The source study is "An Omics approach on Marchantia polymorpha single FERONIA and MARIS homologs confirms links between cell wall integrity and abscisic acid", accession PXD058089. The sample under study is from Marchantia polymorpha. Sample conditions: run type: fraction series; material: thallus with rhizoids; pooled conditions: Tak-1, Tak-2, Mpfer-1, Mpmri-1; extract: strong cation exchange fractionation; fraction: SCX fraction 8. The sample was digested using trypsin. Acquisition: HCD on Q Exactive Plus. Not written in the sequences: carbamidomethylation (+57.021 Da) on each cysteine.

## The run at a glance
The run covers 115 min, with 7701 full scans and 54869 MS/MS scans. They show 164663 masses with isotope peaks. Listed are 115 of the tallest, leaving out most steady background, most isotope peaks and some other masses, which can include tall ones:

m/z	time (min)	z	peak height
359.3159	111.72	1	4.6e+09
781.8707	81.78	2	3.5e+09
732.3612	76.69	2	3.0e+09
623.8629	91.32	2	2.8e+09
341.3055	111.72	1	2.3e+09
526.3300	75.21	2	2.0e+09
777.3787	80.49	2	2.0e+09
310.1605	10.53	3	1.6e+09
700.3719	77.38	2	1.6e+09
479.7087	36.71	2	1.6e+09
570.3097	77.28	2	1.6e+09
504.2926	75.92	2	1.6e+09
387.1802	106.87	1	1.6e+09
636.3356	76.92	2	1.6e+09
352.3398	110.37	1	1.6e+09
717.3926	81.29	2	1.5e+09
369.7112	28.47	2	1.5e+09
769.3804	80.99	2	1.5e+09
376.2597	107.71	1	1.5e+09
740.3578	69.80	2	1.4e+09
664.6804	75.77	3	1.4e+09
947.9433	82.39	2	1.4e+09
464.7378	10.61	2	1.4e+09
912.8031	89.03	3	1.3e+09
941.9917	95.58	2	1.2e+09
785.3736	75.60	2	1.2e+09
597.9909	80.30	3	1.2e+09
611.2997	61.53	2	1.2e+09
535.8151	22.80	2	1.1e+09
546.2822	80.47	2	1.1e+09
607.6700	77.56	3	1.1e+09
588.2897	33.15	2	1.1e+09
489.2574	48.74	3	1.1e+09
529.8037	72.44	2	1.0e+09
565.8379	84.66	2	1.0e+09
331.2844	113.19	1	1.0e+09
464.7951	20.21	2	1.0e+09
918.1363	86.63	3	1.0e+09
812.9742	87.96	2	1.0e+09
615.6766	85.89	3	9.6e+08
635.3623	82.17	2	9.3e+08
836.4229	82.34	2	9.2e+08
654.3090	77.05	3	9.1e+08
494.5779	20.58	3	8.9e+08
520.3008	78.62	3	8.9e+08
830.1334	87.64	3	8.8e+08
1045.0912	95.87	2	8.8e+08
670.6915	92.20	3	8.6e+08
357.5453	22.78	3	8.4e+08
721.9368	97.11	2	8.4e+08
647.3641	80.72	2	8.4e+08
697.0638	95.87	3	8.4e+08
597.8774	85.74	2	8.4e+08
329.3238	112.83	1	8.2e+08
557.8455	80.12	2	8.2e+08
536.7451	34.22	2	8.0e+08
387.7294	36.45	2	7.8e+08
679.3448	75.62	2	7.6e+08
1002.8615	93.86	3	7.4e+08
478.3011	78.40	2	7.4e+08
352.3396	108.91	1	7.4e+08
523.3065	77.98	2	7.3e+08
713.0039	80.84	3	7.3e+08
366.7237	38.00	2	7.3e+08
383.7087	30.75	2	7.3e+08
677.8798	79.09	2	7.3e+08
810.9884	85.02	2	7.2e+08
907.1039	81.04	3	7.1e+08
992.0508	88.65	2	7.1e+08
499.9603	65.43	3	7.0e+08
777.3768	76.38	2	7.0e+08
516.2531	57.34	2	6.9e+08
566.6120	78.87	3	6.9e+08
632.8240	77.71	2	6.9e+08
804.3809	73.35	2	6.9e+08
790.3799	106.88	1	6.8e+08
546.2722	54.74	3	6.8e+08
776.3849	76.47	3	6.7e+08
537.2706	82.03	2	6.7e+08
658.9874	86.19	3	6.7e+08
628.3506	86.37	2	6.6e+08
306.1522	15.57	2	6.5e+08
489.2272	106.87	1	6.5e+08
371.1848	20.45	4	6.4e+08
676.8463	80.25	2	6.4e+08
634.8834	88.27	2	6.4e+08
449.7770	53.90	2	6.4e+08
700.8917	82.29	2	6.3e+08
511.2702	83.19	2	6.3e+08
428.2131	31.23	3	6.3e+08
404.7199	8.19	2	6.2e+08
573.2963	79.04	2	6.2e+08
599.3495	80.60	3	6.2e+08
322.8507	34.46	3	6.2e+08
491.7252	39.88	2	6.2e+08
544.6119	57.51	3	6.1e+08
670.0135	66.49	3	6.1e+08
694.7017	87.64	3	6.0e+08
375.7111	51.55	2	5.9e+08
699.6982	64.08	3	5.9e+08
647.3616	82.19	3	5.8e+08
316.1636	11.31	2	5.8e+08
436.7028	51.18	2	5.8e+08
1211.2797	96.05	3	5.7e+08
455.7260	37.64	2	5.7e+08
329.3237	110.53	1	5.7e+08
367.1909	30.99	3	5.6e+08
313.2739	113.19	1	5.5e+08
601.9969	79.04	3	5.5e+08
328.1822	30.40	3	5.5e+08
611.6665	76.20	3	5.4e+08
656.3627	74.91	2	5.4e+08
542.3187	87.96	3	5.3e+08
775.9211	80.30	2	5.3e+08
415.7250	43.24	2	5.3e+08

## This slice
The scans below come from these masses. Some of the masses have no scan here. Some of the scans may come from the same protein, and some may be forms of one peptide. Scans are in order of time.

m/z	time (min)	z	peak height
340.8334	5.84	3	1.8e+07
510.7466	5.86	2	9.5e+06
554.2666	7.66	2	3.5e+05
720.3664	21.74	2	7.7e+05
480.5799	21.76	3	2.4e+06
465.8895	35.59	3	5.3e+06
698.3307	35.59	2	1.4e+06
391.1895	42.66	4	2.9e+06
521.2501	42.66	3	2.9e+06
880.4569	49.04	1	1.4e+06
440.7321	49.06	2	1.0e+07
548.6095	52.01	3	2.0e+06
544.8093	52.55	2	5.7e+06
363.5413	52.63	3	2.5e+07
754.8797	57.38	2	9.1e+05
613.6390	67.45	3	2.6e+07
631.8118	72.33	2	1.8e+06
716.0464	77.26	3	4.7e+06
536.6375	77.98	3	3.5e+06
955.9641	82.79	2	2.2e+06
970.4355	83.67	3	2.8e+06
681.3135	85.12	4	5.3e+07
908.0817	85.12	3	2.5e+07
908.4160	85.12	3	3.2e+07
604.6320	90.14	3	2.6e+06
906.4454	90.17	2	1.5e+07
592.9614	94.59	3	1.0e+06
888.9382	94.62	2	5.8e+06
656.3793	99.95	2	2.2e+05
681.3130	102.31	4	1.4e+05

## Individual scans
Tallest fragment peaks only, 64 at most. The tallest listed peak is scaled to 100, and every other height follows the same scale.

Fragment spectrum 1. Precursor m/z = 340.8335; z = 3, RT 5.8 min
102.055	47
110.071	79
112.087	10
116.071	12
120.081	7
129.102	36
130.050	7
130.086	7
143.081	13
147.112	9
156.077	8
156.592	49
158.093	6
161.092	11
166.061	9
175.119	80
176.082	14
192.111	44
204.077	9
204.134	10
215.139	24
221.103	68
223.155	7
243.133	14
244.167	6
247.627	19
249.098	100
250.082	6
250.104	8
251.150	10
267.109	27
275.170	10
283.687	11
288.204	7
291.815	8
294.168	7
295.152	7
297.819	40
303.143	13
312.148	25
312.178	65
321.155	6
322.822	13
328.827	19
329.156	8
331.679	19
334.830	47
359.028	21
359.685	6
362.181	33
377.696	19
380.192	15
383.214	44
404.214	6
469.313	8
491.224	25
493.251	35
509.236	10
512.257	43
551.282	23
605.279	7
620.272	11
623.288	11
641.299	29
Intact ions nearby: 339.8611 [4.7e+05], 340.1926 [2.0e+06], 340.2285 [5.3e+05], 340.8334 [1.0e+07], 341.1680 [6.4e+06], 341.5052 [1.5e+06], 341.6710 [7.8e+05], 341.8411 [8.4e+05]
Proposed peptide: EHLEEAHR
P(correct): 0.99
Protein: Uncharacterized protein (AXG93_4413s1110, A0A176W1J3)
Fragment ions: 102.055 a1, 110.071 immonium H, 112.087 immonium R-NH3, 156.592 y2²⁺, 158.093 y1-NH3, 175.119 y1, 192.111 y3²⁺, 215.139 internal LE-CO, 223.155 internal HL-CO, 243.133 internal LE, 247.627 y4-H2O²⁺, 249.098 b2-H2O, 251.150 internal HL, 267.109 b2, 294.168 y2-H2O, 295.152 y2-NH3, 297.819 y7³⁺, 312.148 y5-H2O²⁺, 312.178 y2, 321.155 y5²⁺, 334.830 parent-H2O³⁺, 362.181 b3-H2O, 377.696 y6²⁺, 380.192 b3, 383.214 y3, 491.224 b4-H2O, 509.236 b4, 512.257 y4, 620.272 b5-H2O, 623.288 y5-H2O, 641.299 y5

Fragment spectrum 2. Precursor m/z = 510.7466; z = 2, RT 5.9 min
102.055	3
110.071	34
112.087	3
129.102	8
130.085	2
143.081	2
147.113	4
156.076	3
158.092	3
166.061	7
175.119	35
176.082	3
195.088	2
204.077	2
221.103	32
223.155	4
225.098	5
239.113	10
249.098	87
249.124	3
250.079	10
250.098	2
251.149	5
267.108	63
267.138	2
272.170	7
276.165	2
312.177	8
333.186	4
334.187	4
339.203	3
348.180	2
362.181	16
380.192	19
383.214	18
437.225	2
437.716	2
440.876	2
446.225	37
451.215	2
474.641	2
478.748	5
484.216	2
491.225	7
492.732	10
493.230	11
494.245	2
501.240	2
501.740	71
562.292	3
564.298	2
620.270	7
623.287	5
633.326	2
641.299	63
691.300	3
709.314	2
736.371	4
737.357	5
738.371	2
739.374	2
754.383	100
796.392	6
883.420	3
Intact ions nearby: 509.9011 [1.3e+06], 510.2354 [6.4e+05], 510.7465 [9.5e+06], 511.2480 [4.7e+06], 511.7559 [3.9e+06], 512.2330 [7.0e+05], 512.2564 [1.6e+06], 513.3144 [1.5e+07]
The same neutral mass as scan 1, at another charge and at about the same time. The peaks in common include scan 1's b2, b3, y1, y2, y3 and y5.
Proposed peptide: EHLEEAHR
P(correct): 0.99
Protein: Uncharacterized protein (AXG93_4413s1110, A0A176W1J3)
Fragment ions: 102.055 a1, 110.071 immonium H, 112.087 immonium R-NH3, 158.092 y1-NH3, 175.119 y1, 223.155 internal HL-CO, 239.113 a2, 249.098 b2-H2O, 251.149 internal HL, 267.108 b2, 312.177 y2, 362.181 b3-H2O, 380.192 b3, 383.214 y3, 437.716 y7-NH3²⁺, 446.225 y7²⁺, 491.225 b4-H2O, 494.245 y4-H2O, 501.740 parent-H2O²⁺, 620.270 b5-H2O, 623.287 y5-H2O, 641.299 y5, 691.300 b6-H2O, 709.314 b6, 736.371 y6-H2O, 737.357 y6-NH3, 754.383 y6

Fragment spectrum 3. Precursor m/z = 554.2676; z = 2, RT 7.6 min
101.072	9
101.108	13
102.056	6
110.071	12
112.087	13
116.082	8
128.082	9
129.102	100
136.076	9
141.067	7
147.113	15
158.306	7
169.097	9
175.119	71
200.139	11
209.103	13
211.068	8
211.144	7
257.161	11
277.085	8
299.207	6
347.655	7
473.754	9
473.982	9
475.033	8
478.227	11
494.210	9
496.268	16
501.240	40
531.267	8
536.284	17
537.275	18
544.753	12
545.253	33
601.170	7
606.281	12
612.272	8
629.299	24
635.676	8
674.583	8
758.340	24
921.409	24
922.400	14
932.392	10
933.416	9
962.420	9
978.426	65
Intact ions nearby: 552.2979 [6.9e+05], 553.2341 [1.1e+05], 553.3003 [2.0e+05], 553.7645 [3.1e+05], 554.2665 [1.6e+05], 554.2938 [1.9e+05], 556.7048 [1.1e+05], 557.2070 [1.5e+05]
Proposed peptide: KGYEQPNDR at M+1
P(correct): 0.99
Protein: Uncharacterized protein (AXG93_1130s1400, A0A176VH37)
Fragment ions: 101.072 immonium Q, 101.108 a1, 102.056 immonium E, 112.087 immonium R-NH3, 136.076 immonium Y, 169.097 b2-NH3, 175.119 y1, 478.227 b4, 501.240 y4, 544.753 parent-H2O²⁺, 545.253 parent-NH3²⁺, 606.281 b5, 612.272 y5-NH3, 629.299 y5, 758.340 y6, 921.409 y7, 978.426 y8

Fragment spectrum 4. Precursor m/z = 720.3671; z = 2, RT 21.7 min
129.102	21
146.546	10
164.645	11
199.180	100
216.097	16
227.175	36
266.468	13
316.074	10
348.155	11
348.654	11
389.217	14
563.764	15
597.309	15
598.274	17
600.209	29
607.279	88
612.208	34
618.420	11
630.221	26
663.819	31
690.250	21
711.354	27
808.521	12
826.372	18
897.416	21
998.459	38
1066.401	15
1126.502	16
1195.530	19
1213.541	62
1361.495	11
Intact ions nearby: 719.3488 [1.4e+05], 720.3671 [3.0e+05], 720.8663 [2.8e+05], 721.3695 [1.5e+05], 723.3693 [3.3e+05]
Proposed peptide: LLSGATANDHAGNAK
P(correct): 0.99
Protein: RNA polymerase II-associated protein 1 C-terminal domain-containing protein (AXG93_2515s1080, A0A176W568)
Fragment ions: 129.102 y1-H2O, 199.180 a2, 216.097 internal SGA, 227.175 b2, 348.155 y7-NH3²⁺, 389.217 y4, 563.764 y12²⁺, 597.309 y6, 598.274 y13-H2O²⁺, 607.279 y13²⁺, 663.819 y14²⁺, 711.354 parent-H2O²⁺, 826.372 y8, 897.416 y9, 998.459 y10, 1126.502 y12, 1195.530 y13-H2O, 1213.541 y13

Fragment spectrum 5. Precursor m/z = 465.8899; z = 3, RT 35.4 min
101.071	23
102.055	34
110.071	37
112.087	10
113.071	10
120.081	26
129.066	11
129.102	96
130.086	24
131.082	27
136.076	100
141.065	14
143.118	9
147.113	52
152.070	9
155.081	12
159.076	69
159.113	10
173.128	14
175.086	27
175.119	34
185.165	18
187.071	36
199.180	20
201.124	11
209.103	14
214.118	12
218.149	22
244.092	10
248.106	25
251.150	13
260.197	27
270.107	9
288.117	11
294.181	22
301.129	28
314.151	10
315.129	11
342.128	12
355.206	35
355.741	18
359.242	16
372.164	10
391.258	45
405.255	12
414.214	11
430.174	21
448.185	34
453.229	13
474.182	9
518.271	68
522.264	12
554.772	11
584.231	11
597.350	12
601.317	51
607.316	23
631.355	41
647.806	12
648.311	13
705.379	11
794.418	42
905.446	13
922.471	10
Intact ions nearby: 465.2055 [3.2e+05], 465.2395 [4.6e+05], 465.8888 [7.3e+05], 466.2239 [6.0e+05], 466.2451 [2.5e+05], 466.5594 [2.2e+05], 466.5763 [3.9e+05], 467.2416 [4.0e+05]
Proposed peptide: TGEGEQYIYHAK
P(correct): 0.99
Protein: NADH dehydrogenase [ubiquinone] 1 alpha subcomplex subunit 12 (AXG93_4094s1000, A0A176VW72)
Fragment ions: 101.071 immonium Q, 102.055 immonium E, 110.071 immonium H, 129.102 y1-H2O, 130.086 y1-NH3, 131.082 a2, 136.076 immonium Y, 141.065 b2-H2O, 147.113 y1, 159.076 b2, 187.071 internal GE, 201.124 y2-NH3, 209.103 internal HA, 218.149 y2, 244.092 internal GEG, 270.107 b3-H2O, 288.117 b3, 301.129 internal YH, 315.129 internal GEQ, 355.206 y3, 372.164 internal YHA, 414.214 internal IYH, 453.229 y7-NH3²⁺, 474.182 b5, 518.271 y4, 554.772 y9²⁺, 584.231 b6-H2O, 631.355 y5, 647.806 y11²⁺, 648.311 y11²⁺ isotope, 794.418 y6, 905.446 y7-NH3, 922.471 y7

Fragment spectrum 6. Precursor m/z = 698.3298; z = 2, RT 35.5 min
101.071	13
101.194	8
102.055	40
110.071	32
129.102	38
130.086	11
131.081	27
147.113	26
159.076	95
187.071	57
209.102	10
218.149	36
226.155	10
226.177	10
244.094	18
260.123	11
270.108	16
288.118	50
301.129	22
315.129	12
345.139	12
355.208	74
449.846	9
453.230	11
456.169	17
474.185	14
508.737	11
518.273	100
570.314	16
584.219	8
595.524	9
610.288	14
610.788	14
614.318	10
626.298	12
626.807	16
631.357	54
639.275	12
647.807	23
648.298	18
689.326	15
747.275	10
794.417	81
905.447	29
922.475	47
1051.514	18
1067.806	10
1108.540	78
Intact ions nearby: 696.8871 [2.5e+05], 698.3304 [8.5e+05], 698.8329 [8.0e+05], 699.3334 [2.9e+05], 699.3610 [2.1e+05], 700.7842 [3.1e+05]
Same neutral mass as scan 5, in a different charge state and at about the same time. Recurring here: scan 5's y1, y2, y3, y4, y5, y6, y7 and y11²⁺.
Proposed peptide: TGEGEQYIYHAK
P(correct): 0.99
Protein: NADH dehydrogenase [ubiquinone] 1 alpha subcomplex subunit 12 (AXG93_4094s1000, A0A176VW72)
Fragment ions: 101.071 immonium Q, 102.055 immonium E, 110.071 immonium H, 129.102 y1-H2O, 130.086 y1-NH3, 131.081 a2, 147.113 y1, 159.076 b2, 187.071 internal GE, 209.102 internal HA, 218.149 y2, 244.094 internal GEG, 260.123 a3, 270.108 b3-H2O, 288.118 b3, 301.129 internal YH, 315.129 internal GEQ, 345.139 b4, 355.208 y3, 453.230 y7-NH3²⁺, 456.169 b5-H2O, 474.185 b5, 518.273 y4, 610.288 y10-H2O²⁺, 610.788 y10-NH3²⁺, 631.357 y5, 647.807 y11²⁺, 689.326 parent-H2O²⁺, 794.417 y6, 905.447 y7-NH3, 922.475 y7, 1051.514 y8, 1108.540 y9

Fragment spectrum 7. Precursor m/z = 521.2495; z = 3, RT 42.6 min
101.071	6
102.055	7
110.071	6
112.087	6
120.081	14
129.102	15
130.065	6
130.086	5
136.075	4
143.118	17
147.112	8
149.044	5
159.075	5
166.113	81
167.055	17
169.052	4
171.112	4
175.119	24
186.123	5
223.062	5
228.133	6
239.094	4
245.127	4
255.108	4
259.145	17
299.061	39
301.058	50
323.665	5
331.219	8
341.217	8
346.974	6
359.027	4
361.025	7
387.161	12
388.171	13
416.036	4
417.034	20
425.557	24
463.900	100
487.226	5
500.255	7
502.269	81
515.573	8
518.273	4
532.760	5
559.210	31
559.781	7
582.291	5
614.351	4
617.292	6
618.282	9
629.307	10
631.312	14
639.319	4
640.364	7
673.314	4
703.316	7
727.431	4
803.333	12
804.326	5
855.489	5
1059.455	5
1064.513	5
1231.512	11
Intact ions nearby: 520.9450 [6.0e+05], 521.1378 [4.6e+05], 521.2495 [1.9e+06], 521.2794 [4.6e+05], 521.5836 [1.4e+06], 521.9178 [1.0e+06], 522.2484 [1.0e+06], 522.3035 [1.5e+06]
Proposed peptide: GDDRDPFLEADRR
P(correct): 0.99
Protein: Uncharacterized protein (Mp_5g05860, A0AAF6BFD7)
Fragment ions: 102.055 immonium E, 112.087 immonium R-NH3, 120.081 immonium F, 166.113 y2²⁺, 175.119 y1, 259.145 y4²⁺, 323.665 y5²⁺, 331.219 y2, 387.161 internal DDR, 425.557 y10³⁺, 463.900 y11³⁺, 500.255 y4-NH3, 502.269 y8²⁺, 515.573 parent-NH3³⁺, 559.210 b5, 559.781 y9²⁺, 673.314 internal PFLEAD, 803.333 b7, 1231.512 b11

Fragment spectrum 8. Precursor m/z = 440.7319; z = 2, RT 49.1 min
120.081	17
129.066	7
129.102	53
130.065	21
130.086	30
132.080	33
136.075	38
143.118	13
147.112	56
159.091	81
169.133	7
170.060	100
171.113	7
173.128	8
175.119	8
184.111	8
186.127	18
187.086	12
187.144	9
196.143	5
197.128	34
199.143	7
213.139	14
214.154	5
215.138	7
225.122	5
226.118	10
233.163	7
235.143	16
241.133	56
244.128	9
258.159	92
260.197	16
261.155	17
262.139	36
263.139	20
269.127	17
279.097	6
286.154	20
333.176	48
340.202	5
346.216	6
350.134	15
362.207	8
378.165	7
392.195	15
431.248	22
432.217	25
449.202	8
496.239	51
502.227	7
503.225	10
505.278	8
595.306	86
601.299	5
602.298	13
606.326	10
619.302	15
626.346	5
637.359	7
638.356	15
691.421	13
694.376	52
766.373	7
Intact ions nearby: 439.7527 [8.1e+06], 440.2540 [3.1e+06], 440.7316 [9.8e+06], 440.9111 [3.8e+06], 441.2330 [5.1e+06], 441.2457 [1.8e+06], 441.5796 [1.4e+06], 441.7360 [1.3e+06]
Proposed peptide: WVVYADK
P(correct): 0.99
Protein: NADH dehydrogenase [ubiquinone] 1 alpha subcomplex subunit 12 (AXG93_4094s1000, A0A176VW72)
Fragment ions: 129.102 y1-H2O, 130.086 y1-NH3, 136.075 immonium Y, 147.112 y1, 159.091 immonium W, 199.143 internal VV, 235.143 internal VY-CO, 244.128 y2-H2O, 258.159 a2, 262.139 y2, 263.139 internal VY, 286.154 b2, 333.176 y3, 350.134 internal YAD, 362.207 internal VVY, 432.217 parent-NH3²⁺, 449.202 internal VYAD, 496.239 y4, 595.306 y5, 694.376 y6

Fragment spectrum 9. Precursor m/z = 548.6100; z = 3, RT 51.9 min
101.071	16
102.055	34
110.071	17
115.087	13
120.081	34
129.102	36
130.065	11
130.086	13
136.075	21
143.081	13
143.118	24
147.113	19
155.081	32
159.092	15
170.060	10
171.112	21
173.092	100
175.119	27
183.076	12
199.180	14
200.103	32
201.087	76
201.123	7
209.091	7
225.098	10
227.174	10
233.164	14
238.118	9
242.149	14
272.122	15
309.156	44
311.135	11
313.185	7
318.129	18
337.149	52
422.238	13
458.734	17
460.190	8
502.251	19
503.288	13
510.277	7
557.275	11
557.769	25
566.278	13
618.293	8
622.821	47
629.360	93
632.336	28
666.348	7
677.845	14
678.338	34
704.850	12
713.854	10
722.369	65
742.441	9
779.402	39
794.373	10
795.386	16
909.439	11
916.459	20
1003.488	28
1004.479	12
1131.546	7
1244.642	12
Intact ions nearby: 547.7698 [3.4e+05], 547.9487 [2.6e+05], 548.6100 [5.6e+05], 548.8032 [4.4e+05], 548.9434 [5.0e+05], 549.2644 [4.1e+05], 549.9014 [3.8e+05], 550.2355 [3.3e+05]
Proposed peptide: AEAQLQSHFESIQR
P(correct): 0.99
Protein: Peroxin-3 (AXG93_2035s1250, A0A176VQS6)
Fragment ions: 101.071 immonium Q, 102.055 immonium E, 110.071 immonium H, 120.081 immonium F, 173.092 a2, 175.119 y1, 183.076 b2-H2O, 200.103 internal AQ, 201.087 b2, 201.123 internal SI, 225.098 internal SH, 242.149 internal QL, 272.122 b3, 313.185 internal AQL, 458.734 y7²⁺, 502.251 y8²⁺, 503.288 y4, 557.275 y9-H2O²⁺, 557.769 y9-NH3²⁺, 566.278 y9²⁺, 622.821 y10²⁺, 632.336 y5, 677.845 y11-H2O²⁺, 678.338 y11-NH3²⁺, 713.854 y12-NH3²⁺, 722.369 y12²⁺, 779.402 y6, 916.459 y7, 1003.488 y8, 1131.546 y9, 1244.642 y10

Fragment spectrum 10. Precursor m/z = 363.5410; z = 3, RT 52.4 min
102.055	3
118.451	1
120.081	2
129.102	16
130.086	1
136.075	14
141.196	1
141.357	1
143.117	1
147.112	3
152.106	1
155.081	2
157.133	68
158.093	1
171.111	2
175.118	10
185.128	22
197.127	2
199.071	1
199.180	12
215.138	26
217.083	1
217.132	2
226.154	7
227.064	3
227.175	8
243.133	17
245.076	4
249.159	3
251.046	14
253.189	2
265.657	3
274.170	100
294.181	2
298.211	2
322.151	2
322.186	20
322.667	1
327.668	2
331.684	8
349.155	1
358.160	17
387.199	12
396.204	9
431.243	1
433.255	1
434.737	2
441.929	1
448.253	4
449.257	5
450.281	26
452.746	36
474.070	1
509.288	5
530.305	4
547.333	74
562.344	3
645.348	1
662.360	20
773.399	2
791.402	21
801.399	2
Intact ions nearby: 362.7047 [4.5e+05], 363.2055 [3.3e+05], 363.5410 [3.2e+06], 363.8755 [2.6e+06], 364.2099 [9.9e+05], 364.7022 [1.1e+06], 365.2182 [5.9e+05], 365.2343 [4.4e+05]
Proposed peptide: ALLEDPKFR
P(correct): 0.99
Protein: L-ascorbate peroxidase (AXG93_17s1060, A0A176VJR4)
Fragment ions: 102.055 immonium E, 120.081 immonium F, 157.133 a2, 158.093 y1-NH3, 175.118 y1, 185.128 b2, 199.180 internal LL-CO, 215.138 internal LE-CO, 217.083 internal ED-CO, 217.132 y3-NH3²⁺, 226.154 internal PK, 227.064 internal ED-H2O, 227.175 internal LL, 243.133 internal LE, 245.076 internal ED, 265.657 y4-NH3²⁺, 274.170 y4²⁺, 298.211 b3, 322.186 y2, 331.684 y5²⁺, 358.160 internal LED, 387.199 y6-H2O²⁺, 396.204 y6²⁺, 433.255 y3-NH3, 450.281 y3, 452.746 y7²⁺, 509.288 y8²⁺, 530.305 y4-NH3, 547.333 y4, 662.360 y5, 791.402 y6

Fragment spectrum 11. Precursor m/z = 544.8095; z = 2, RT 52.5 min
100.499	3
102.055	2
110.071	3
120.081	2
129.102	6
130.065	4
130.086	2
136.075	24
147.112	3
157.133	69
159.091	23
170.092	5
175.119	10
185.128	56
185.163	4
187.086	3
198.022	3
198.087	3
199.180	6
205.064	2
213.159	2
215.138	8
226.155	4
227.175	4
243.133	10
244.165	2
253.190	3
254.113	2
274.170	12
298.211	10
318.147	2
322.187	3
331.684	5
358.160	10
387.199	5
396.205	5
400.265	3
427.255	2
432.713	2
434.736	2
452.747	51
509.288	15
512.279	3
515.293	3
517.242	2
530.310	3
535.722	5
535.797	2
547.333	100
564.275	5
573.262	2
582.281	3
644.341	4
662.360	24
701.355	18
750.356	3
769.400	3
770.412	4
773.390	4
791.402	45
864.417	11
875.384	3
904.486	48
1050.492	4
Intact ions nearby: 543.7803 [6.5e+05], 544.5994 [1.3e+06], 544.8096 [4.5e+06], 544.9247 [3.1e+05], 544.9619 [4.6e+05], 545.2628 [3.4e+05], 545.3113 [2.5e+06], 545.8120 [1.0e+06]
Same neutral mass as scan 10, in a different charge state and at about the same time. The peaks in common include that scan's y4, y4²⁺, y5, y5²⁺, y6, y6²⁺, y7²⁺ and y8²⁺.
Proposed peptide: ALLEDPKFR
P(correct): 0.99
Protein: L-ascorbate peroxidase (AXG93_17s1060, A0A176VJR4)
Fragment ions: 102.055 immonium E, 120.081 immonium F, 157.133 a2, 175.119 y1, 185.128 b2, 199.180 internal LL-CO, 215.138 internal LE-CO, 226.155 internal PK, 227.175 internal LL, 243.133 internal LE, 274.170 y4²⁺, 298.211 b3, 322.187 y2, 331.684 y5²⁺, 358.160 internal LED, 387.199 y6-H2O²⁺, 396.205 y6²⁺, 427.255 b4, 452.747 y7²⁺, 509.288 y8²⁺, 530.310 y4-NH3, 535.797 parent-H2O²⁺, 547.333 y4, 662.360 y5, 773.390 y6-H2O, 791.402 y6, 904.486 y7

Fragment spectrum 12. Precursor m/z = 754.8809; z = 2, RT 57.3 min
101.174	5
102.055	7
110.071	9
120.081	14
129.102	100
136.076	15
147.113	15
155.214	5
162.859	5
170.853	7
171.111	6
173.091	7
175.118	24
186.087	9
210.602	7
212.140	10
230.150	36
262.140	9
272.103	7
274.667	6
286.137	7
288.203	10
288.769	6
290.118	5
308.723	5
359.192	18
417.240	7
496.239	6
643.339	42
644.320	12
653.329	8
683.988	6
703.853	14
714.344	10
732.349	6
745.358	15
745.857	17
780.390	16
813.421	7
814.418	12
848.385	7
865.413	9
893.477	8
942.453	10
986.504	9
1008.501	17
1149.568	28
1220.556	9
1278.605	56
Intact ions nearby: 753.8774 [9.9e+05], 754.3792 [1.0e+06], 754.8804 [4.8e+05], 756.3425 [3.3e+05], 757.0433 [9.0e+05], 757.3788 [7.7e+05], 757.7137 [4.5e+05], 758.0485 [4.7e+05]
Proposed peptide: NANSLDLHPEELR at M+1
P(correct): 0.99
Protein: Uncharacterized protein (AXG93_1130s1400, A0A176VH37)
Fragment ions: 102.055 immonium E, 110.071 immonium H, 175.118 y1, 186.087 b2, 288.203 y2, 417.240 y3, 496.239 y8-NH3²⁺, 643.339 y5, 653.329 y11-NH3²⁺, 745.857 parent-NH3²⁺, 780.390 y6, 848.385 b8-NH3, 865.413 b8, 893.477 y7, 1008.501 y8, 1220.556 b11

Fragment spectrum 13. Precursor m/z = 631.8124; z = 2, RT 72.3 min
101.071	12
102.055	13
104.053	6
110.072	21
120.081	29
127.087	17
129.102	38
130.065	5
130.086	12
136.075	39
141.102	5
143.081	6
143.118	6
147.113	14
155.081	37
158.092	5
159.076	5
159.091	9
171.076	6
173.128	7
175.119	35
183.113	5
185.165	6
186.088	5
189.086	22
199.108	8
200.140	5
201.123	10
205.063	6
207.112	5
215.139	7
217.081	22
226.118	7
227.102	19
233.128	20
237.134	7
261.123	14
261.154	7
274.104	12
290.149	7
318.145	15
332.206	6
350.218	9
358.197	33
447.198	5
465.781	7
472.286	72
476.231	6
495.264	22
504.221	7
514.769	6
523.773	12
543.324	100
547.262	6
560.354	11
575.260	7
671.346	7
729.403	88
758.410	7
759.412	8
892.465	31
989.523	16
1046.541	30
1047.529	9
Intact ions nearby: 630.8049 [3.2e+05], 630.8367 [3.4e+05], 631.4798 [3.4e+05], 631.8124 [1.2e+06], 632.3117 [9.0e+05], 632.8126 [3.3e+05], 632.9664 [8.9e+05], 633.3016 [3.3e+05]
Proposed peptide: SEGPYWAPLSR
P(correct): 0.99
Protein: RNA polymerase II-associated protein 1 C-terminal domain-containing protein (AXG93_2515s1080, A0A176W568)
Fragment ions: 102.055 immonium E, 127.087 internal GP-CO, 136.075 immonium Y, 155.081 internal GP, 158.092 y1-NH3, 159.091 immonium W, 173.128 internal LS-CO, 175.119 y1, 183.113 internal LS-H2O, 189.086 a2, 201.123 internal LS, 217.081 b2, 233.128 internal PY-CO, 261.123 internal PY, 274.104 b3, 318.145 internal GPY, 447.198 internal PYW, 472.286 y4, 495.264 y8²⁺, 504.221 internal GPYW, 514.769 y9-H2O²⁺, 523.773 y9²⁺, 543.324 y5, 729.403 y6, 892.465 y7, 989.523 y8, 1046.541 y9

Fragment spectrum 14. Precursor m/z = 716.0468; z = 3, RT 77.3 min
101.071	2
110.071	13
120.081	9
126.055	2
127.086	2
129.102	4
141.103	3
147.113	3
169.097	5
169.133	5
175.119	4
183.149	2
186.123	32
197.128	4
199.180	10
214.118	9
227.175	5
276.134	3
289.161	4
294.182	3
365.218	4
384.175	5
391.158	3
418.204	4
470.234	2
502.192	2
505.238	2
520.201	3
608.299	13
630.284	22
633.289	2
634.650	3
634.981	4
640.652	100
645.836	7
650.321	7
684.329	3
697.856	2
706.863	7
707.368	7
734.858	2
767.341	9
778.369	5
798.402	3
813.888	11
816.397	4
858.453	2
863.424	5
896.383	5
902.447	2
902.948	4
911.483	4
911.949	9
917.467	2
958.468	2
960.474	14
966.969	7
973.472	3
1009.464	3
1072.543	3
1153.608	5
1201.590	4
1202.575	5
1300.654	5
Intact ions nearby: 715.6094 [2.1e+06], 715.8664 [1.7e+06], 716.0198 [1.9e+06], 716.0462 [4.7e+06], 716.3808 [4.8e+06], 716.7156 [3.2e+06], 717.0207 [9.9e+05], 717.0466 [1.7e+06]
Proposed peptide: LLPPVASTGSTLLEHPDENR
P(correct): 0.90
Protein: Peroxin-3 (AXG93_2035s1250, A0A176VQS6)
Fragment ions: 110.071 immonium H, 175.119 y1, 199.180 a2, 227.175 b2, 289.161 y2, 294.182 internal PPV, 365.218 internal PPVA, 384.175 y6²⁺, 418.204 y3, 505.238 y8²⁺, 608.299 y17³⁺, 630.284 y5, 640.652 y18³⁺, 684.329 y12²⁺, 734.858 y13²⁺, 767.341 y6, 778.369 y14²⁺, 813.888 y15²⁺, 863.424 y16²⁺, 896.383 y7, 902.948 y17-H2O²⁺, 911.949 y17²⁺, 960.474 y18²⁺, 1009.464 y8

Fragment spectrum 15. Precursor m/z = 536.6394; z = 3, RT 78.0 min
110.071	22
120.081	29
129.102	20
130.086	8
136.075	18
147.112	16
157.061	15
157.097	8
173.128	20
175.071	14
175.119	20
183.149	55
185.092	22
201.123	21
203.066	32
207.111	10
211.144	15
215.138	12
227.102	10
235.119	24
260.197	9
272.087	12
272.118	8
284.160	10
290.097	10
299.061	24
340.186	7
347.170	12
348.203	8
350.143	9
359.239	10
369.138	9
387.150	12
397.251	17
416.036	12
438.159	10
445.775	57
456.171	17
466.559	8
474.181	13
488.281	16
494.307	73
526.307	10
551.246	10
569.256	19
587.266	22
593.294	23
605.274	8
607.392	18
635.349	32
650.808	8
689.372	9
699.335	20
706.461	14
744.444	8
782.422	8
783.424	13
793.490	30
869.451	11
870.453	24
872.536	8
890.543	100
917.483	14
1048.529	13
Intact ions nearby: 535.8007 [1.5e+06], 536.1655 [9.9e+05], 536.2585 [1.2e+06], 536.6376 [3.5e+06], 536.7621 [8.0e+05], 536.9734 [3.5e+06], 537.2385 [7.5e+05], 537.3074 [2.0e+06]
Proposed peptide: ISDSTTLPSVLPHLK
P(correct): 0.99
Protein: Peroxin-3 (AXG93_2035s1250, A0A176VQS6)
Fragment ions: 110.071 immonium H, 129.102 y1-H2O, 130.086 y1-NH3, 147.112 y1, 173.128 a2, 201.123 b2, 260.197 y2, 284.160 internal PSV, 348.203 internal LPH, 397.251 y3, 445.775 y8²⁺, 494.307 y4, 587.266 b6-H2O, 605.274 b6, 607.392 y5, 706.461 y6, 793.490 y7, 872.536 y8-H2O, 890.543 y8
Looks chimeric with: SDSFFEALR [z=2] - 175.119 y1, 203.066 b2, 290.097 b3, 359.239 y3, 488.281 y4, 635.349 y5, 782.422 y6, 869.451 y7

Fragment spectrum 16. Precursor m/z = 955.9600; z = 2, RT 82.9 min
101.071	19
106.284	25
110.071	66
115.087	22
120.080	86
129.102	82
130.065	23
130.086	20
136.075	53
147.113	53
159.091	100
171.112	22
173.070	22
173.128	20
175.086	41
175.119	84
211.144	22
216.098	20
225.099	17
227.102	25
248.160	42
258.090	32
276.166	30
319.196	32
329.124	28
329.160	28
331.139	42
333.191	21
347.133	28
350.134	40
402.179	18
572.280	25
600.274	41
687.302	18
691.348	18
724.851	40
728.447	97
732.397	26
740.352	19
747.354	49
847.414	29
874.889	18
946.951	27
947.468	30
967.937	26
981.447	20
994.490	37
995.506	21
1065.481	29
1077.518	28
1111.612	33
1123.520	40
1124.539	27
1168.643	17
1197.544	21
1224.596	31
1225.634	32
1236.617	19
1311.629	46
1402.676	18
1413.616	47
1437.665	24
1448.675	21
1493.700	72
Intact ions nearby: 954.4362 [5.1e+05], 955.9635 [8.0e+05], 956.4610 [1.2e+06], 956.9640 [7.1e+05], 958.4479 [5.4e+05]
Proposed peptide: SDFLHSFGDDSGTILATK
P(correct): 0.90
Protein: Uncharacterized protein (AXG93_1130s1400, A0A176VH37)
Fragment ions: 110.071 immonium H, 120.080 immonium F, 129.102 y1-H2O, 130.086 y1-NH3, 147.113 y1, 248.160 y2, 319.196 y3, 350.134 b3, 572.280 a5, 600.274 b5, 687.302 b6, 724.851 y14²⁺, 946.951 parent-H2O²⁺, 1077.518 y11, 1224.596 y12, 1311.629 y13, 1448.675 y14

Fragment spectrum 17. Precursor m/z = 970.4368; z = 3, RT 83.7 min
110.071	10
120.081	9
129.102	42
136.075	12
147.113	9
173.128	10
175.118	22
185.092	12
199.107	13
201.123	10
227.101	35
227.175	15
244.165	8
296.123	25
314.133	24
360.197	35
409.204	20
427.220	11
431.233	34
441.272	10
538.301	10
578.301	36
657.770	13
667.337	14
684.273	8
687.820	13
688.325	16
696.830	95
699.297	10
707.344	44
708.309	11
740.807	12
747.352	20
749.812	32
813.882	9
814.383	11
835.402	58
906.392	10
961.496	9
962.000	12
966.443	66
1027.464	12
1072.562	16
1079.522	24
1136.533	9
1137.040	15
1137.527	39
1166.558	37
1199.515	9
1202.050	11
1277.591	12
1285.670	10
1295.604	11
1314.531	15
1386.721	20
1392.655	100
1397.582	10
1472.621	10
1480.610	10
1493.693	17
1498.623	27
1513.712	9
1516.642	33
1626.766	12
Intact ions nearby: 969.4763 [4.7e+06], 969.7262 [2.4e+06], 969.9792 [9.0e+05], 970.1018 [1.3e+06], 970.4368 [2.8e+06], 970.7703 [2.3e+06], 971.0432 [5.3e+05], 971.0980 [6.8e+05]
Proposed peptide: LSTVHEGSSEGDDTTPESLMQEFAGQR at M+1
P(correct): 0.99
Protein: RNA polymerase II-associated protein 1 C-terminal domain-containing protein (AXG93_2515s1080, A0A176W568)
Fragment ions: 110.071 immonium H, 120.081 immonium F, 173.128 a2, 175.118 y1, 199.107 internal TP, 201.123 b2, 227.101 internal PE, 296.123 internal PES-H2O, 314.133 internal PES, 360.197 y3, 409.204 y7-H2O²⁺, 427.220 internal PESL, 431.233 y4, 538.301 b5, 578.301 y5, 657.770 b13²⁺, 667.337 b6, 687.820 y12-H2O²⁺, 688.325 y12-NH3²⁺, 696.830 y12²⁺, 699.297 b14-H2O²⁺, 707.344 y6, 747.352 y13²⁺, 749.812 b15-H2O²⁺, 835.402 y7, 966.443 y8, 1027.464 b10, 1079.522 y9, 1166.558 y10, 1199.515 b12, 1277.591 y11-H2O, 1295.604 y11, 1314.531 b13, 1392.655 y12, 1397.582 b14-H2O, 1493.693 y13, 1498.623 b15-H2O, 1516.642 b15

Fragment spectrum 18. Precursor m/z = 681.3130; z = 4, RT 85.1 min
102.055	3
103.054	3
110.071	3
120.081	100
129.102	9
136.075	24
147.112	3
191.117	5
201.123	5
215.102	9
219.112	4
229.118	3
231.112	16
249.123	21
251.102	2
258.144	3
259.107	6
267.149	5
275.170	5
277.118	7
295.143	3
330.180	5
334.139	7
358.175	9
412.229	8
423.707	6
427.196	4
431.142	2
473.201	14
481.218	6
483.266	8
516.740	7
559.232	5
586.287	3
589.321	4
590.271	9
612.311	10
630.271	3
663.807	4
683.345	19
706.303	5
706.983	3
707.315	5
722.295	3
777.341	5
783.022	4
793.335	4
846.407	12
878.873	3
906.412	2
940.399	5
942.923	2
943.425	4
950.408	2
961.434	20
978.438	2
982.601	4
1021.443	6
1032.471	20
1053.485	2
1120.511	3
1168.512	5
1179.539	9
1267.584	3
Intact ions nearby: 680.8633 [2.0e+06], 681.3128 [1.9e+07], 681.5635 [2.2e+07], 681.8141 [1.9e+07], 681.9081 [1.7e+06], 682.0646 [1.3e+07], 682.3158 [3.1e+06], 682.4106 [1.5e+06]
Proposed peptide: EFVDLYAKDEDAFFADYAEAHQK
P(correct): 0.99
Protein: L-ascorbate peroxidase (AXG93_17s1060, A0A176VJR4)
Fragment ions: 102.055 a1, 110.071 immonium H, 120.081 immonium F, 129.102 y1-H2O, 136.075 immonium Y, 147.112 y1, 191.117 internal AF-CO, 201.123 internal DL-CO, 215.102 internal VD, 219.112 internal AF, 229.118 internal DL, 249.123 a2, 258.144 y2-NH3, 259.107 b2-H2O, 267.149 internal FF-CO, 275.170 y2, 277.118 b2, 295.143 internal FF, 334.139 internal DAF, 358.175 b3-H2O, 412.229 y3, 423.707 y7²⁺, 431.142 internal DEDA, 473.201 b4-H2O, 481.218 y8²⁺, 483.266 y4, 516.740 y9²⁺, 586.287 b5-H2O, 590.271 y10²⁺, 612.311 y5, 663.807 y11²⁺, 683.345 y6, 706.983 y18³⁺, 707.315 y18³⁺ isotope, 783.022 y20³⁺, 846.407 y7, 878.873 y15²⁺, 942.923 y16²⁺, 943.425 y8-H2O, 961.434 y8, 978.438 y17²⁺, 1032.471 y9, 1179.539 y10

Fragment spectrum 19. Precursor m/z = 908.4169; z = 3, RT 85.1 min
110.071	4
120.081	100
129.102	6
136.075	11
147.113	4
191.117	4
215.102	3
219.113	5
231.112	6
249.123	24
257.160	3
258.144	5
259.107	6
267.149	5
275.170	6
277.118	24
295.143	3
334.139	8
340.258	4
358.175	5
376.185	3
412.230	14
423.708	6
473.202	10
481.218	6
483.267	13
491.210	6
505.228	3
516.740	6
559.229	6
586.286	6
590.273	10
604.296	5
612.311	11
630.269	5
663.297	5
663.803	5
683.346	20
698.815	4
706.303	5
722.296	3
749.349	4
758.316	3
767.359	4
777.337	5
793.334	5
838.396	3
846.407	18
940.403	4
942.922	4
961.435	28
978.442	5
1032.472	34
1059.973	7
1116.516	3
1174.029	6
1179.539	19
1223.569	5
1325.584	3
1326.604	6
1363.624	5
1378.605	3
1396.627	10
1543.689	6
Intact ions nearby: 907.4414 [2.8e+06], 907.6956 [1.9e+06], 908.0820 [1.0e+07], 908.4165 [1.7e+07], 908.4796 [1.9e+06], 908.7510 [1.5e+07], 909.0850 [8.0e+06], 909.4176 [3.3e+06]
Proposed peptide: EFVDLYAKDEDAFFADYAEAHQK at M+1
P(correct): 0.99
Protein: L-ascorbate peroxidase (AXG93_17s1060, A0A176VJR4)
Fragment ions: 110.071 immonium H, 120.081 immonium F, 129.102 y1-H2O, 136.075 immonium Y, 147.113 y1, 191.117 internal AF-CO, 215.102 internal VD, 219.113 internal AF, 249.123 a2, 257.160 y2-H2O, 258.144 y2-NH3, 259.107 b2-H2O, 267.149 internal FF-CO, 275.170 y2, 277.118 b2, 295.143 internal FF, 334.139 internal DAF, 358.175 b3-H2O, 376.185 b3, 412.230 y3, 423.708 y7²⁺, 473.202 b4-H2O, 481.218 y8²⁺, 483.267 y4, 491.210 b4, 516.740 y9²⁺, 586.286 b5-H2O, 590.273 y10²⁺, 604.296 b5, 612.311 y5, 663.297 b11²⁺, 663.803 y11²⁺, 683.346 y6, 698.815 b12²⁺, 749.349 b6-H2O, 767.359 b6, 838.396 b7, 846.407 y7, 942.922 y16²⁺, 961.435 y8, 978.442 y17²⁺, 1032.472 y9, 1059.973 y18²⁺, 1116.516 y19²⁺, 1174.029 y20²⁺, 1179.539 y10, 1223.569 y21²⁺, 1325.584 b11, 1326.604 y11, 1378.605 b12-H2O, 1396.627 b12, 1543.689 b13

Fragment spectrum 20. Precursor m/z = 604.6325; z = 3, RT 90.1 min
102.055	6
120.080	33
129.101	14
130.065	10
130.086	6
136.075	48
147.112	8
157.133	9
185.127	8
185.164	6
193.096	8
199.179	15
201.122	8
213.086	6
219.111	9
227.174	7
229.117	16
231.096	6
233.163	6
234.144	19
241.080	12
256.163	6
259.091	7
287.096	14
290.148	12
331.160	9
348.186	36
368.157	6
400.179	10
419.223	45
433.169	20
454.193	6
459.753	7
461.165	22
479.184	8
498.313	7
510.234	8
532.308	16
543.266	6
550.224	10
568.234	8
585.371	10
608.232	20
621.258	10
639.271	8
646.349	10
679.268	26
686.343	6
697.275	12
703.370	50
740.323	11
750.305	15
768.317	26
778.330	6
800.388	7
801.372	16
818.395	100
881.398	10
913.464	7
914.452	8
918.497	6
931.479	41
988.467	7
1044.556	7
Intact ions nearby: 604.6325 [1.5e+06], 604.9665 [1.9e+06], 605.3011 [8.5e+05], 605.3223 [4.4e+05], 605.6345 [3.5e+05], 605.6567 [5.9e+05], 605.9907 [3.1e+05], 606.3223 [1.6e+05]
Proposed peptide: EEGYFAALLDGNLANSK
P(correct): 0.99
Protein: NADH dehydrogenase [ubiquinone] 1 alpha subcomplex subunit 12 (AXG93_4094s1000, A0A176VW72)
Fragment ions: 102.055 a1, 120.080 immonium F, 129.101 y1-H2O, 130.086 y1-NH3, 136.075 immonium Y, 147.112 y1, 157.133 internal AL-CO, 185.127 internal AL, 199.179 internal LL-CO, 201.122 internal LD-CO, 219.111 internal FA, 227.174 internal LL, 229.117 internal LD, 231.096 a2, 234.144 y2, 241.080 b2-H2O, 256.163 internal AAL, 259.091 b2, 287.096 internal DGN, 290.148 internal FAA, 331.160 y3-NH3, 348.186 y3, 368.157 internal GYF, 400.179 internal LDGN, 419.223 y4, 461.165 b4-H2O, 532.308 y5, 608.232 b5-H2O, 646.349 y6, 679.268 b6-H2O, 686.343 y7-NH3, 697.275 b6, 703.370 y7, 740.323 a7, 750.305 b7-H2O, 768.317 b7, 800.388 y8-H2O, 801.372 y8-NH3, 818.395 y8, 881.398 b8, 913.464 y9-H2O, 914.452 y9-NH3, 931.479 y9, 1044.556 y10

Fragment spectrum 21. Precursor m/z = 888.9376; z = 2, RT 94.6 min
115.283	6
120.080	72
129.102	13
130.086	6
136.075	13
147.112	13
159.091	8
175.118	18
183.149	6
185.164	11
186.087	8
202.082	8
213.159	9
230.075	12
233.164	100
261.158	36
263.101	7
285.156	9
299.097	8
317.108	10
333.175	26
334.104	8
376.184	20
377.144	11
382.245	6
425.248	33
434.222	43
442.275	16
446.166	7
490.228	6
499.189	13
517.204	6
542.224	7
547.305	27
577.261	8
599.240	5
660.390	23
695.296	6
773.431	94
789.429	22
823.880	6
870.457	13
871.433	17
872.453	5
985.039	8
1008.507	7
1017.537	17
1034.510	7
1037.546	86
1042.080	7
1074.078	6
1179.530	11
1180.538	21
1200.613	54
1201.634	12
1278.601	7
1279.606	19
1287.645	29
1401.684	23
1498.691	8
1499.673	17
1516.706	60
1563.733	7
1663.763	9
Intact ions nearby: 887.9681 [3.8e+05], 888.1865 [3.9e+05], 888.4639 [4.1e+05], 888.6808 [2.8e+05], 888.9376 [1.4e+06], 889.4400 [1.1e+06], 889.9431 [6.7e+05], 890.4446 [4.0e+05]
Proposed peptide: IFDNSYFTELLTGEK
P(correct): 0.99
Protein: L-ascorbate peroxidase (AXG93_17s1060, A0A176VJR4)
Fragment ions: 120.080 immonium F, 129.102 y1-H2O, 130.086 y1-NH3, 136.075 immonium Y, 147.112 y1, 202.082 internal NS, 230.075 internal DN, 233.164 a2, 261.158 b2, 263.101 internal FD, 299.097 internal DNS-H2O, 317.108 internal DNS, 333.175 y3, 376.184 b3, 377.144 internal FDN, 434.222 y4, 490.228 b4, 547.305 y5, 577.261 b5, 660.390 y6, 789.429 y7, 823.880 y14-NH3²⁺, 1037.546 y9, 1200.613 y10, 1287.645 y11, 1401.684 y12, 1498.691 y13-H2O, 1499.673 y13-NH3, 1516.706 y13, 1663.763 y14

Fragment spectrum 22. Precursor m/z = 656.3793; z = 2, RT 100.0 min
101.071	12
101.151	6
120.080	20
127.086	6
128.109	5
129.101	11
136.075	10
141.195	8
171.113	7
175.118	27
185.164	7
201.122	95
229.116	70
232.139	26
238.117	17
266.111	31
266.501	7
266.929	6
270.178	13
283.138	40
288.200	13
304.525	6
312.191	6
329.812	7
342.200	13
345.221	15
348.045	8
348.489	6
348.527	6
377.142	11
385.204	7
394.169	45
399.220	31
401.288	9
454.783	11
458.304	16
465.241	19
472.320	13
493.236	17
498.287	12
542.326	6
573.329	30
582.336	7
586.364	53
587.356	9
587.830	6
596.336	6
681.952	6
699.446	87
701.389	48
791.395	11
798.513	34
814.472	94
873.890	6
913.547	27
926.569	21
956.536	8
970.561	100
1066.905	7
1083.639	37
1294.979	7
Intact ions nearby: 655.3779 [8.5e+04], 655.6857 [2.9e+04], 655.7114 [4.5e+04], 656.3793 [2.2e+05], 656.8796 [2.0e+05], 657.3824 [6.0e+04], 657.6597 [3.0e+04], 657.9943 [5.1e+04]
Proposed peptide: DIIGVLQDIIGR
P(correct): 0.90
Protein: RNA polymerase II-associated protein 1 C-terminal domain-containing protein (AXG93_2515s1080, A0A176W568)
Fragment ions: 101.071 immonium Q, 171.113 internal IG, 175.118 y1, 201.122 a2, 229.116 b2, 232.139 y2, 270.178 internal IGV, 342.200 b3, 345.221 y3, 399.220 b4, 458.304 y4, 498.287 b5, 542.326 y10²⁺, 573.329 y5, 701.389 y6, 814.472 y7, 913.547 y8, 970.561 y9, 1083.639 y10

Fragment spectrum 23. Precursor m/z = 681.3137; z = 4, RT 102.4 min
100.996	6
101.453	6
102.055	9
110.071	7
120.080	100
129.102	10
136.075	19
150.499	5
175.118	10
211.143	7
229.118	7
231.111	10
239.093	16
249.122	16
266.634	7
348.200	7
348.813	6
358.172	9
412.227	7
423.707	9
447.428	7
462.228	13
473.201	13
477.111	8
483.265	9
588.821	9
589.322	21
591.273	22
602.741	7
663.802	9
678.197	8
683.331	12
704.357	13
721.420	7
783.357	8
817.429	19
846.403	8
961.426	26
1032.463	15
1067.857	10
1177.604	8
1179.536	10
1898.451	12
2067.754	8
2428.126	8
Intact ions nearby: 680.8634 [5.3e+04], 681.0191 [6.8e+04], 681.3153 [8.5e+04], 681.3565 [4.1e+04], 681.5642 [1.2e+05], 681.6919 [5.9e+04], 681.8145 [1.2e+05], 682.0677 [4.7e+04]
The same precursor as scan 18, but 17 min later. The peaks in common include scan 18's y4, y6, y7, y7²⁺, y8, y9, y10 and y11²⁺.
Proposed peptide: EFVDLYAKDEDAFFADYAEAHQK
P(correct): 0.90
Protein: L-ascorbate peroxidase (AXG93_17s1060, A0A176VJR4)
Fragment ions: 102.055 a1, 110.071 immonium H, 120.080 immonium F, 129.102 y1-H2O, 136.075 immonium Y, 229.118 internal DL, 249.122 a2, 358.172 b3-H2O, 412.227 y3, 423.707 y7²⁺, 473.201 b4-H2O, 483.265 y4, 663.802 y11²⁺, 683.331 y6, 846.403 y7, 961.426 y8, 1032.463 y9, 1179.536 y10, 2428.126 y21-H2O

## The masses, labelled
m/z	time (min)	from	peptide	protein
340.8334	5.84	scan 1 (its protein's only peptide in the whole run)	EHLEEAHR	Uncharacterized protein (A0A176W1J3) (rests on one peptide)
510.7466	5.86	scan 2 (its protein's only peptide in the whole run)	EHLEEAHR	Uncharacterized protein (A0A176W1J3) (rests on one peptide)
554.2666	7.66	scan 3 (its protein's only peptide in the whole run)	KGYEQPNDR at M+1	Uncharacterized protein (A0A176VH37) (rests on one peptide)
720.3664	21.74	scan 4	LLSGATANDHAGNAK	RNA polymerase II-associated protein 1 C-terminal domain-containing protein (A0A176W568)
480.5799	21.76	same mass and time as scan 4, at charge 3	LLSGATANDHAGNAK	RNA polymerase II-associated protein 1 C-terminal domain-containing protein (A0A176W568)
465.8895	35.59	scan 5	TGEGEQYIYHAK	NADH dehydrogenase [ubiquinone] 1 alpha subcomplex subunit 12 (A0A176VW72)
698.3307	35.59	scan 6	TGEGEQYIYHAK	NADH dehydrogenase [ubiquinone] 1 alpha subcomplex subunit 12 (A0A176VW72)
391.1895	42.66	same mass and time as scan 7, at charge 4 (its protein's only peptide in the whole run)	GDDRDPFLEADRR	Uncharacterized protein (A0AAF6BFD7) (rests on one peptide)
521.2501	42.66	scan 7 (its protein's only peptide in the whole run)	GDDRDPFLEADRR	Uncharacterized protein (A0AAF6BFD7) (rests on one peptide)
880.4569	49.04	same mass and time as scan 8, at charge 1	WVVYADK	NADH dehydrogenase [ubiquinone] 1 alpha subcomplex subunit 12 (A0A176VW72)
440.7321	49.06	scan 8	WVVYADK	NADH dehydrogenase [ubiquinone] 1 alpha subcomplex subunit 12 (A0A176VW72)
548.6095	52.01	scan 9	AEAQLQSHFESIQR	Peroxin-3 (A0A176VQS6)
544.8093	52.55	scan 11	ALLEDPKFR	L-ascorbate peroxidase (A0A176VJR4)
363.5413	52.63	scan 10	ALLEDPKFR	L-ascorbate peroxidase (A0A176VJR4)
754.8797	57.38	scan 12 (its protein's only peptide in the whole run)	NANSLDLHPEELR at M+1	Uncharacterized protein (A0A176VH37) (rests on one peptide)
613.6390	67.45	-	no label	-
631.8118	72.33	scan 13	SEGPYWAPLSR	RNA polymerase II-associated protein 1 C-terminal domain-containing protein (A0A176W568)
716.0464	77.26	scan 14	LLPPVASTGSTLLEHPDENR	Peroxin-3 (A0A176VQS6)
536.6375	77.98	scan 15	ISDSTTLPSVLPHLK	Peroxin-3 (A0A176VQS6)
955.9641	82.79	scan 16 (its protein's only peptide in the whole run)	SDFLHSFGDDSGTILATK	Uncharacterized protein (A0A176VH37) (rests on one peptide)
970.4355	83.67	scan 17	LSTVHEGSSEGDDTTPESLMQEFAGQR at M+1	RNA polymerase II-associated protein 1 C-terminal domain-containing protein (A0A176W568)
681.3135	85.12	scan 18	EFVDLYAKDEDAFFADYAEAHQK	L-ascorbate peroxidase (A0A176VJR4)
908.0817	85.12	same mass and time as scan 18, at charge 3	EFVDLYAKDEDAFFADYAEAHQK	L-ascorbate peroxidase (A0A176VJR4)
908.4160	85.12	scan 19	EFVDLYAKDEDAFFADYAEAHQK at M+1	L-ascorbate peroxidase (A0A176VJR4)
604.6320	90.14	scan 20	EEGYFAALLDGNLANSK	NADH dehydrogenase [ubiquinone] 1 alpha subcomplex subunit 12 (A0A176VW72)
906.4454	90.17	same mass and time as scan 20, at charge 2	EEGYFAALLDGNLANSK	NADH dehydrogenase [ubiquinone] 1 alpha subcomplex subunit 12 (A0A176VW72)
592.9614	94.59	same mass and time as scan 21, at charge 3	IFDNSYFTELLTGEK	L-ascorbate peroxidase (A0A176VJR4)
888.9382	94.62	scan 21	IFDNSYFTELLTGEK	L-ascorbate peroxidase (A0A176VJR4)
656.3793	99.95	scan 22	DIIGVLQDIIGR	RNA polymerase II-associated protein 1 C-terminal domain-containing protein (A0A176W568)
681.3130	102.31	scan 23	EFVDLYAKDEDAFFADYAEAHQK	L-ascorbate peroxidase (A0A176VJR4)

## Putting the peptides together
- Scans 3, 12 and 16: 3 peptides of Uncharacterized protein (AXG93_1130s1400, A0A176VH37). These scans cover residues 36-44, 110-127 and 463-475 of its 1019 residues.
- Scans 4, 13, 17 and 22: 4 peptides of RNA polymerase II-associated protein 1 C-terminal domain-containing protein (AXG93_2515s1080, A0A176W568). These scans cover residues 69-79, 1327-1353, 1436-1447 and 1654-1668 of its 1699 residues.
- Scans 5, 6, 8 and 20: 3 peptides of NADH dehydrogenase [ubiquinone] 1 alpha subcomplex subunit 12 (AXG93_4094s1000, A0A176VW72). These scans cover residues 27-43, 75-81 and 124-135 of its 156 residues.
- Scans 9, 14 and 15: 3 peptides of Peroxin-3 (AXG93_2035s1250, A0A176VQS6). These scans cover residues 70-98 and 349-368 of its 396 residues.
- Scans 10, 11, 18, 19, 21 and 23: 3 peptides of L-ascorbate peroxidase (AXG93_17s1060, A0A176VJR4). These scans cover residues 212-226 and 237-268 of its 273 residues.